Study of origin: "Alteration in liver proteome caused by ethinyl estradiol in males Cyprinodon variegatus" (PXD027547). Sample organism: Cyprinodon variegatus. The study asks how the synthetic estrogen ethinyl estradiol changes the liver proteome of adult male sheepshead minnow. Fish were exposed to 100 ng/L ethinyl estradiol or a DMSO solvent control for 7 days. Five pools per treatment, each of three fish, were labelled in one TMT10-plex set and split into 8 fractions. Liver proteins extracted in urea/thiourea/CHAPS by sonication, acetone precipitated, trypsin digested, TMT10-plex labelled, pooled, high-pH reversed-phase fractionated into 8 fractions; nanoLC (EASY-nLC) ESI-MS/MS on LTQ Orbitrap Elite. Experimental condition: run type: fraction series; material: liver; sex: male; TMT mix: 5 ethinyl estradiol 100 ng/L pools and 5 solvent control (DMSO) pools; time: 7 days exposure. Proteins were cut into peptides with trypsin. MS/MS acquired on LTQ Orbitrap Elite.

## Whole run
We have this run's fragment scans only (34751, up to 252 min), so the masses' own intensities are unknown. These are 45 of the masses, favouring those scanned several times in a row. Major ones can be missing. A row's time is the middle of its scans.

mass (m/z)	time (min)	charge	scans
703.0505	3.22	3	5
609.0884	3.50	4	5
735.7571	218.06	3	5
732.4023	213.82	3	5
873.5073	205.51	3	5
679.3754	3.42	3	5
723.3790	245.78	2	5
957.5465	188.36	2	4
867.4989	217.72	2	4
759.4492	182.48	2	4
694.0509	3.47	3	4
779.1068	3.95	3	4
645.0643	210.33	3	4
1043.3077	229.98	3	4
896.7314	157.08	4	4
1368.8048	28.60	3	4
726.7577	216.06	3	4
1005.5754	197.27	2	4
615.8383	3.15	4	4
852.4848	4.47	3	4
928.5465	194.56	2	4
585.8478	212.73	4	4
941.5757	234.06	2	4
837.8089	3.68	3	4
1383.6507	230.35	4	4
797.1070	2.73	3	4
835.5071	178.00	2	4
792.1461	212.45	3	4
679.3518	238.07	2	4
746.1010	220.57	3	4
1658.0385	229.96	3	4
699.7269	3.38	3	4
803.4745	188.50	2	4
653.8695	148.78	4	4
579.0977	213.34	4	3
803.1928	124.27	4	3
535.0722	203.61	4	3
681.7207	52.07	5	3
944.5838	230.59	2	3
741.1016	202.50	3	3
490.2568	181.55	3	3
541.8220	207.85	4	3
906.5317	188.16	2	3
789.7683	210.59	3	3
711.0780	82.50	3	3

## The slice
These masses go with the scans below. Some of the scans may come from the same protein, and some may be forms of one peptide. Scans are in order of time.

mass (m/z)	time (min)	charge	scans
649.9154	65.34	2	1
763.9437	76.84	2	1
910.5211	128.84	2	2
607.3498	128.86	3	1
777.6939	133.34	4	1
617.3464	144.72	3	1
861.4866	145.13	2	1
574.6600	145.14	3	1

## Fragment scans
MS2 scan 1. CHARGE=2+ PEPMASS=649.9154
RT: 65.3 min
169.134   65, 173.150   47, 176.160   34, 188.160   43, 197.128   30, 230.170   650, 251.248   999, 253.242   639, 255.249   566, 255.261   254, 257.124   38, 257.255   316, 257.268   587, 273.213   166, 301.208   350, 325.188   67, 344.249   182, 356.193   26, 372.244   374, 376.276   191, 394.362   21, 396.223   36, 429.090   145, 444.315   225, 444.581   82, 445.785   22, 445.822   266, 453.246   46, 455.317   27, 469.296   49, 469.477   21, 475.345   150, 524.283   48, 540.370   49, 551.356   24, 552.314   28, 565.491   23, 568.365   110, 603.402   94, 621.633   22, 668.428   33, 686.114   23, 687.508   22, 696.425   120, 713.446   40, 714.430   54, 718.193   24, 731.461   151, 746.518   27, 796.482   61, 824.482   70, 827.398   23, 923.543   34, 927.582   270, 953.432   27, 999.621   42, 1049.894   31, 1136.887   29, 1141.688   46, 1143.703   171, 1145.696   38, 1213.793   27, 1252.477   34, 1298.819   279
Rank 1: [TMT6plex]-AAPVQQVK[TMT6plex]
Confidence in the match: confident
From: Eukaryotic translation elongation factor 1 delta a (guanine nucleotide exchange protein) (A0A3Q2C7E1)
Identified fragments: 230.170 -> intact tag, 273.213 -> a1, 301.208 -> b1, 325.188 -> int(PVQ), 344.249 -> a2, 356.193 -> int(VQQ), 372.244 -> b2, 376.276 -> y1, 396.223 -> int(APVQ), 453.246 -> int(PVQQ), 469.296 -> b3, 475.345 -> y2, 540.370 -> a4, 552.314 -> int(PVQQV), 568.365 -> b4, 603.402 -> y3, 668.428 -> a5, 696.425 -> b5, 713.446 -> y4-H2O, 714.430 -> y4-NH3, 731.461 -> y4, 796.482 -> a6, 824.482 -> b6, 923.543 -> b7, 927.582 -> y6, 1298.819 -> prec

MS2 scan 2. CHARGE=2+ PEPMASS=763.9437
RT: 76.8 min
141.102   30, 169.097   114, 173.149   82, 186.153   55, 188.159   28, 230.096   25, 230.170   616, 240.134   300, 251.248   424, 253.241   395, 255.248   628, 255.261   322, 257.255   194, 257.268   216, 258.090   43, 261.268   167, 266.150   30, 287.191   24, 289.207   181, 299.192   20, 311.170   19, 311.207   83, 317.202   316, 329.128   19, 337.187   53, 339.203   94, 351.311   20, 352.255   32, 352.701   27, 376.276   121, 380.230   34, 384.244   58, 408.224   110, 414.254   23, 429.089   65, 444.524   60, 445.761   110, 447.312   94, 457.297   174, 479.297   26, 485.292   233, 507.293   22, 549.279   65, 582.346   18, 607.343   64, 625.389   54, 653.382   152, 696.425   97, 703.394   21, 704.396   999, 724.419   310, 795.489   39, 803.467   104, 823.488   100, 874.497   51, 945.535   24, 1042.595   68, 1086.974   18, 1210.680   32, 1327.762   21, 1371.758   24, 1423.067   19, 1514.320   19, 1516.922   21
Rank 1: [TMT6plex]-SPAPAAVPC[Carbamidomethyl]AK[TMT6plex]
Confidence in the match: confident
From: Eukaryotic translation elongation factor 1 delta a (guanine nucleotide exchange protein) (A0A3Q2C7E1)
Identified fragments: 230.170 -> intact tag, 240.134 -> int(APA), 266.150 -> int(PAP), 289.207 -> a1, 311.170 -> int(APAA), 317.202 -> b1, 329.128 -> int(PC[Carbamidomethyl]A), 337.187 -> int(PAPA), 339.203 -> int(PAAV), 376.276 -> y1, 408.224 -> int(PAPAA), 414.254 -> b2, 447.312 -> y2, 457.297 -> a3, 485.292 -> b3, 507.293 -> int(PAPAAV), 582.346 -> b4, 607.343 -> y3, 625.389 -> a5, 653.382 -> b5, 696.425 -> a6, 704.396 -> y4, 724.419 -> b6, 795.489 -> a7, 803.467 -> y5, 823.488 -> b7, 874.497 -> y6, 945.535 -> y7, 1042.595 -> y8, 1210.680 -> y10

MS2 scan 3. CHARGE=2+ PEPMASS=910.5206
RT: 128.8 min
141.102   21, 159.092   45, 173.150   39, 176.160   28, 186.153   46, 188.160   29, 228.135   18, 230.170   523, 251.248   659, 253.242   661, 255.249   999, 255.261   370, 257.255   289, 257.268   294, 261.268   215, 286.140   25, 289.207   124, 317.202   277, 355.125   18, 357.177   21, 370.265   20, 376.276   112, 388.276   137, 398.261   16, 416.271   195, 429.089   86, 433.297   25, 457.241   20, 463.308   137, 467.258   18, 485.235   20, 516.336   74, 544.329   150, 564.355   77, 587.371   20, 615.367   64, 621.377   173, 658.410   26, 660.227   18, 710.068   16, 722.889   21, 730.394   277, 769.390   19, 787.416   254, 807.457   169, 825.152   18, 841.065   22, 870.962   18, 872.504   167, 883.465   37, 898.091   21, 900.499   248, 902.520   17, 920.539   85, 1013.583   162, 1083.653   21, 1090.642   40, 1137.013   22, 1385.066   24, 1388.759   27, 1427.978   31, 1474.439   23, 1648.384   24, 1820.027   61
Rank 1: [TMT6plex]-SVQADGLLWGTSK[TMT6plex]
Confidence in the match: confident
From: a variant or close relative of Eukaryotic translation elongation factor 1 delta a (guanine nucleotide exchange protein) (A0A3Q2C7E1)
Identified fragments: 159.092 -> immonium W, 230.170 -> intact tag, 286.140 -> int(DGL), 289.207 -> a1, 317.202 -> b1, 357.177 -> int(ADGL), 376.276 -> y1, 388.276 -> a2, 398.261 -> b2-H2O, 416.271 -> b2, 463.308 -> y2, 516.336 -> a3, 544.329 -> b3, 564.355 -> y3, 587.371 -> a4, 615.367 -> b4, 621.377 -> y4, 730.394 -> b5, 787.416 -> b6, 807.457 -> y5, 872.504 -> a7, 883.465 -> b7-NH3, 900.499 -> b7, 920.539 -> y6, 1013.583 -> b8, 1090.642 -> y8, 1820.027 -> prec

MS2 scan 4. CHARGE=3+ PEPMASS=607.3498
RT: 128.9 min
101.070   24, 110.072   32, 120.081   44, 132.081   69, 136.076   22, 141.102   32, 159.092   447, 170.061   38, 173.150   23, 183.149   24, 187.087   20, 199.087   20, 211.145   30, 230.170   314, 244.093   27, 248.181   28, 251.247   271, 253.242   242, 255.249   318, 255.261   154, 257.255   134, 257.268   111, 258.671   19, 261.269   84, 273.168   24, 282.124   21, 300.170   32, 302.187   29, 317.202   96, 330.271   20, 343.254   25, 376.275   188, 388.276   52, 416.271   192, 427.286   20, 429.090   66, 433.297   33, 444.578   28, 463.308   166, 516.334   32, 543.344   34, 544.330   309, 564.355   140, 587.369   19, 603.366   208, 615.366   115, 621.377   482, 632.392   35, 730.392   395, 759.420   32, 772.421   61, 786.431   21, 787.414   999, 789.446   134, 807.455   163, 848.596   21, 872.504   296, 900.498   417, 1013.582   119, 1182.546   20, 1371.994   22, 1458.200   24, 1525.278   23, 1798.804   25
Same neutral mass as scan 3, at another charge and at about the same time. Shared peaks include scan 3's b6, b7, b8, y1, y2, y3, y4 and y5.
Rank 1: [TMT6plex]-SVQADGLLWGTSK[TMT6plex]
Confidence in the match: confident
From: a variant or close relative of Eukaryotic translation elongation factor 1 delta a (guanine nucleotide exchange protein) (A0A3Q2C7E1)
Identified fragments: 101.070 -> immonium Q, 159.092 -> immonium W, 230.170 -> intact tag, 244.093 -> int(ADG), 300.170 -> int(LW), 302.187 -> y4-H2O^2, 317.202 -> b1, 376.275 -> y1, 388.276 -> a2, 416.271 -> b2, 463.308 -> y2, 516.334 -> a3, 544.330 -> b3, 564.355 -> y3, 587.369 -> a4, 603.366 -> y4-H2O, 615.366 -> b4, 621.377 -> y4, 730.392 -> b5, 759.420 -> a6, 787.414 -> b6, 789.446 -> y5-H2O, 807.455 -> y5, 872.504 -> a7, 900.498 -> b7, 1013.582 -> b8

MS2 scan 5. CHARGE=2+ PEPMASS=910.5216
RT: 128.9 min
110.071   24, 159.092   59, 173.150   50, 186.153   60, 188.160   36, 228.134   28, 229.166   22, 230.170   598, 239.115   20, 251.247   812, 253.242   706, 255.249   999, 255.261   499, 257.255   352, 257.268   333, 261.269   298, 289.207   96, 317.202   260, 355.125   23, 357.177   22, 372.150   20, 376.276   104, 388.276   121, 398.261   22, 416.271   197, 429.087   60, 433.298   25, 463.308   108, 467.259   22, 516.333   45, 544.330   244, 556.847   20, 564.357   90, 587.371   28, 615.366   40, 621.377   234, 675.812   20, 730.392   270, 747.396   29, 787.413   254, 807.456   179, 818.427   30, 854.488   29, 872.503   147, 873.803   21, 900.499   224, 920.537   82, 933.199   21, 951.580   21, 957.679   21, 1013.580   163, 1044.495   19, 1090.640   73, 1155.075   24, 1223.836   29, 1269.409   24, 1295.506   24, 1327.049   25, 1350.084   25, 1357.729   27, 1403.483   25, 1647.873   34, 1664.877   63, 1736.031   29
Same neutral mass as scan 4, in a different charge state and at about the same time. Shared peaks include that scan's b6, b7, b8, y1, y2, y3, y4 and y5.
Rank 1: [TMT6plex]-SVQADGLLWGTSK[TMT6plex]
Confidence in the match: confident
From: a variant or close relative of Eukaryotic translation elongation factor 1 delta a (guanine nucleotide exchange protein) (A0A3Q2C7E1)
Identified fragments: 159.092 -> immonium W, 230.170 -> intact tag, 289.207 -> a1, 317.202 -> b1, 357.177 -> int(ADGL), 372.150 -> int(QADG), 376.276 -> y1, 388.276 -> a2, 398.261 -> b2-H2O, 416.271 -> b2, 463.308 -> y2, 516.333 -> a3, 544.330 -> b3, 564.357 -> y3, 587.371 -> a4, 615.366 -> b4, 621.377 -> y4, 730.392 -> b5, 787.413 -> b6, 807.456 -> y5, 872.503 -> a7, 900.499 -> b7, 920.537 -> y6, 1013.580 -> b8, 1090.640 -> y8, 1357.729 -> b11

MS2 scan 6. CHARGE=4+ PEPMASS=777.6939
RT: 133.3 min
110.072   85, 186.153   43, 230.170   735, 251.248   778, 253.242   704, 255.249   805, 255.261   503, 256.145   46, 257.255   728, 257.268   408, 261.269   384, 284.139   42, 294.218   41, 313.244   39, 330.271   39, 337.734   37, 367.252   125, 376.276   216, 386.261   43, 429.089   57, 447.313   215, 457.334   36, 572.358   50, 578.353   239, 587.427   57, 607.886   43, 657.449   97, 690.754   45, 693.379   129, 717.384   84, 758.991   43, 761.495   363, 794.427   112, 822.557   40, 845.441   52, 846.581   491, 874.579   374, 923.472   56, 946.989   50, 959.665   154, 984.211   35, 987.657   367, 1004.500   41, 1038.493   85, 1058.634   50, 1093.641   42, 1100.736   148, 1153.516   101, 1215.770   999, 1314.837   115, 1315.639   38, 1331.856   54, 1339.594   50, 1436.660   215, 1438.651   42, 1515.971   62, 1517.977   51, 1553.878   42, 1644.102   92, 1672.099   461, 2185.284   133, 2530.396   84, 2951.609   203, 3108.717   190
Rank 1: [TMT6plex]-K[TMT6plex]SSILLDVK[TMT6plex]PWDDETDMAK[TMT6plex]
Confidence in the match: probable
From: Eukaryotic translation elongation factor 1 delta a (guanine nucleotide exchange protein) (A0A3Q2C7E1)
Identified fragments: 230.170 -> intact tag, 294.218 -> b1^2, 337.734 -> b2^2, 376.276 -> y1, 447.313 -> y2, 572.358 -> int(DVK[TMT6plex]), 578.353 -> y3, 587.427 -> b1, 690.754 -> b12^3, 693.379 -> y4, 761.495 -> b3, 794.427 -> y5, 846.581 -> a4, 874.579 -> b4, 923.472 -> y6, 946.989 -> y12^2, 959.665 -> a5, 987.657 -> b5, 1004.500 -> y13^2, 1038.493 -> y7, 1100.736 -> b6, 1153.516 -> y8, 1215.770 -> b7, 1314.837 -> b8, 1339.594 -> y9, 1436.660 -> y10, 1644.102 -> a9, 1672.099 -> b9, 2185.284 -> b13, 2530.396 -> b16

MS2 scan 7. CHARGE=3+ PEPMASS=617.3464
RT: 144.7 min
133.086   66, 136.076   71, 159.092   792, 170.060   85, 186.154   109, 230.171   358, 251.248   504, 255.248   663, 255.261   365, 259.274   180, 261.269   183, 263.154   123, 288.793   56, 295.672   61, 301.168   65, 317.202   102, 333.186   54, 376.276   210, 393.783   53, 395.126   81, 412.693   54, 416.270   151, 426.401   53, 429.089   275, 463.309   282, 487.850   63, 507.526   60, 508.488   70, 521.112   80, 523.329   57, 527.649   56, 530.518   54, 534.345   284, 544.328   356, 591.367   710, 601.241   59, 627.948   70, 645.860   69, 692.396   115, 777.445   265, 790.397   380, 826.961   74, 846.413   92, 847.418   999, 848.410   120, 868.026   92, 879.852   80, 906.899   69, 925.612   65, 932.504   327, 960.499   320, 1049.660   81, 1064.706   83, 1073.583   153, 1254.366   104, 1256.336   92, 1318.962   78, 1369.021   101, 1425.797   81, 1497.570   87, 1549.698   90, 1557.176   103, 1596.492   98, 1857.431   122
Rank 1: [TMT6plex]-SVQMDGLLWGASK[TMT6plex]
Confidence in the match: confident
From: Eukaryotic translation elongation factor 1 delta a (guanine nucleotide exchange protein) (A0A3Q2C7E1)
Identified fragments: 159.092 -> immonium W, 230.171 -> intact tag, 317.202 -> b1, 376.276 -> y1, 416.270 -> b2, 463.309 -> y2, 534.345 -> y3, 544.328 -> b3, 591.367 -> y4, 777.445 -> y5, 790.397 -> b5, 847.418 -> b6, 932.504 -> a7, 960.499 -> b7, 1073.583 -> b8

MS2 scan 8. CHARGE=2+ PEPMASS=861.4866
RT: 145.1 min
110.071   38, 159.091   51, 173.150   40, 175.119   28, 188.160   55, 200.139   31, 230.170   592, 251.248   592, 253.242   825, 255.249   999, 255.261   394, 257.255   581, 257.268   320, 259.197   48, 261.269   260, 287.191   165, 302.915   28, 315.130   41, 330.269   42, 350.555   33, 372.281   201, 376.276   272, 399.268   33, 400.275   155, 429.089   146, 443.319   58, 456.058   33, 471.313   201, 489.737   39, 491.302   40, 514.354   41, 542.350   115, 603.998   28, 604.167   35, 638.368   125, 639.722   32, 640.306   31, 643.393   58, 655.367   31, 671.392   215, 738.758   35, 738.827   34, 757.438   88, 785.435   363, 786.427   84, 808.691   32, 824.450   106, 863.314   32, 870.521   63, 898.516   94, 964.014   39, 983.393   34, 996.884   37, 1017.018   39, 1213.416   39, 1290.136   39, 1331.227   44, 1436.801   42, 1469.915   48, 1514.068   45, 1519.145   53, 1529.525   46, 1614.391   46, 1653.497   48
Rank 1: [TMT6plex]-GLAAENIWFDK[TMT6plex]
Confidence in the match: confident
From: Eukaryotic translation elongation factor 1 delta a (guanine nucleotide exchange protein) (A0A3Q2C7E1)
Identified fragments: 159.091 -> immonium W, 230.170 -> intact tag, 259.197 -> a1, 287.191 -> b1, 315.130 -> int(AEN), 372.281 -> a2, 376.276 -> y1, 400.275 -> b2, 443.319 -> a3, 471.313 -> b3, 491.302 -> y2, 514.354 -> a4, 542.350 -> b4, 638.368 -> y3, 643.393 -> a5, 671.392 -> b5, 757.438 -> a6, 785.435 -> b6, 824.450 -> y4, 870.521 -> a7, 898.516 -> b7

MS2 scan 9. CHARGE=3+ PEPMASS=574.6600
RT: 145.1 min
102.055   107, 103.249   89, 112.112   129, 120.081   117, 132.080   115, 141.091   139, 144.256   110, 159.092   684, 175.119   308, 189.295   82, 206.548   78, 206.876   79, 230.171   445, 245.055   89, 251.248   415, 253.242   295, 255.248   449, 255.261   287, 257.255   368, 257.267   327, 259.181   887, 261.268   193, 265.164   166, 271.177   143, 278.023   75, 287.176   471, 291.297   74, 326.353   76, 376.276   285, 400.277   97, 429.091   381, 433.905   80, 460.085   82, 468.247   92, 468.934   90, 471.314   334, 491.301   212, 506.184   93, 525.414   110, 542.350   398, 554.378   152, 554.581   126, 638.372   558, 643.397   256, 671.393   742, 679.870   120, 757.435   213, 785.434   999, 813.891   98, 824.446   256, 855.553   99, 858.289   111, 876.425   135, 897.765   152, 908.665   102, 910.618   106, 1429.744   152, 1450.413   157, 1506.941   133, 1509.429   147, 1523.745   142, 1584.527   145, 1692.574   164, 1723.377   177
The same neutral mass as scan 8, at another charge and at about the same time. Shared peaks include scan 8's b3, b4, b5, b6, y1, y2, y3 and y4.
Rank 1: [TMT6plex]-GLAAENIWFDK[TMT6plex]
Confidence in the match: confident
From: Eukaryotic translation elongation factor 1 delta a (guanine nucleotide exchange protein) (A0A3Q2C7E1)
Identified fragments: 102.055 -> immonium E, 120.081 -> immonium F, 159.092 -> immonium W, 230.171 -> intact tag, 376.276 -> y1, 400.277 -> b2, 471.314 -> b3, 491.301 -> y2, 542.350 -> b4, 638.372 -> y3, 643.397 -> a5, 671.393 -> b5, 757.435 -> a6, 785.434 -> b6, 824.446 -> y4

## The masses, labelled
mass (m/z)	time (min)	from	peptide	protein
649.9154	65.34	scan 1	[TMT6plex]-AAPVQQVK[TMT6plex]	Eukaryotic translation elongation factor 1 delta a (guanine nucleotide exchange protein) (A0A3Q2C7E1)
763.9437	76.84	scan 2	[TMT6plex]-SPAPAAVPC[Carbamidomethyl]AK[TMT6plex]	Eukaryotic translation elongation factor 1 delta a (guanine nucleotide exchange protein) (A0A3Q2C7E1)
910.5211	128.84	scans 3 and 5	[TMT6plex]-SVQADGLLWGTSK[TMT6plex]	a variant or close relative of Eukaryotic translation elongation factor 1 delta a (guanine nucleotide exchange protein) (A0A3Q2C7E1)
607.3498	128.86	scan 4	[TMT6plex]-SVQADGLLWGTSK[TMT6plex]	a variant or close relative of Eukaryotic translation elongation factor 1 delta a (guanine nucleotide exchange protein) (A0A3Q2C7E1)
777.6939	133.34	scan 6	[TMT6plex]-K[TMT6plex]SSILLDVK[TMT6plex]PWDDETDMAK[TMT6plex]	Eukaryotic translation elongation factor 1 delta a (guanine nucleotide exchange protein) (A0A3Q2C7E1)
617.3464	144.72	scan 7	[TMT6plex]-SVQMDGLLWGASK[TMT6plex]	Eukaryotic translation elongation factor 1 delta a (guanine nucleotide exchange protein) (A0A3Q2C7E1)
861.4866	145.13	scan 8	[TMT6plex]-GLAAENIWFDK[TMT6plex]	Eukaryotic translation elongation factor 1 delta a (guanine nucleotide exchange protein) (A0A3Q2C7E1)
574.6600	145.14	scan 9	[TMT6plex]-GLAAENIWFDK[TMT6plex]	Eukaryotic translation elongation factor 1 delta a (guanine nucleotide exchange protein) (A0A3Q2C7E1)

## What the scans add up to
- Scans 1, 2, 3, 4, 5, 6, 7, 8 and 9: 6 peptides of Eukaryotic translation elongation factor 1 delta a (guanine nucleotide exchange protein) (A0A3Q2C7E1) or of its close relatives.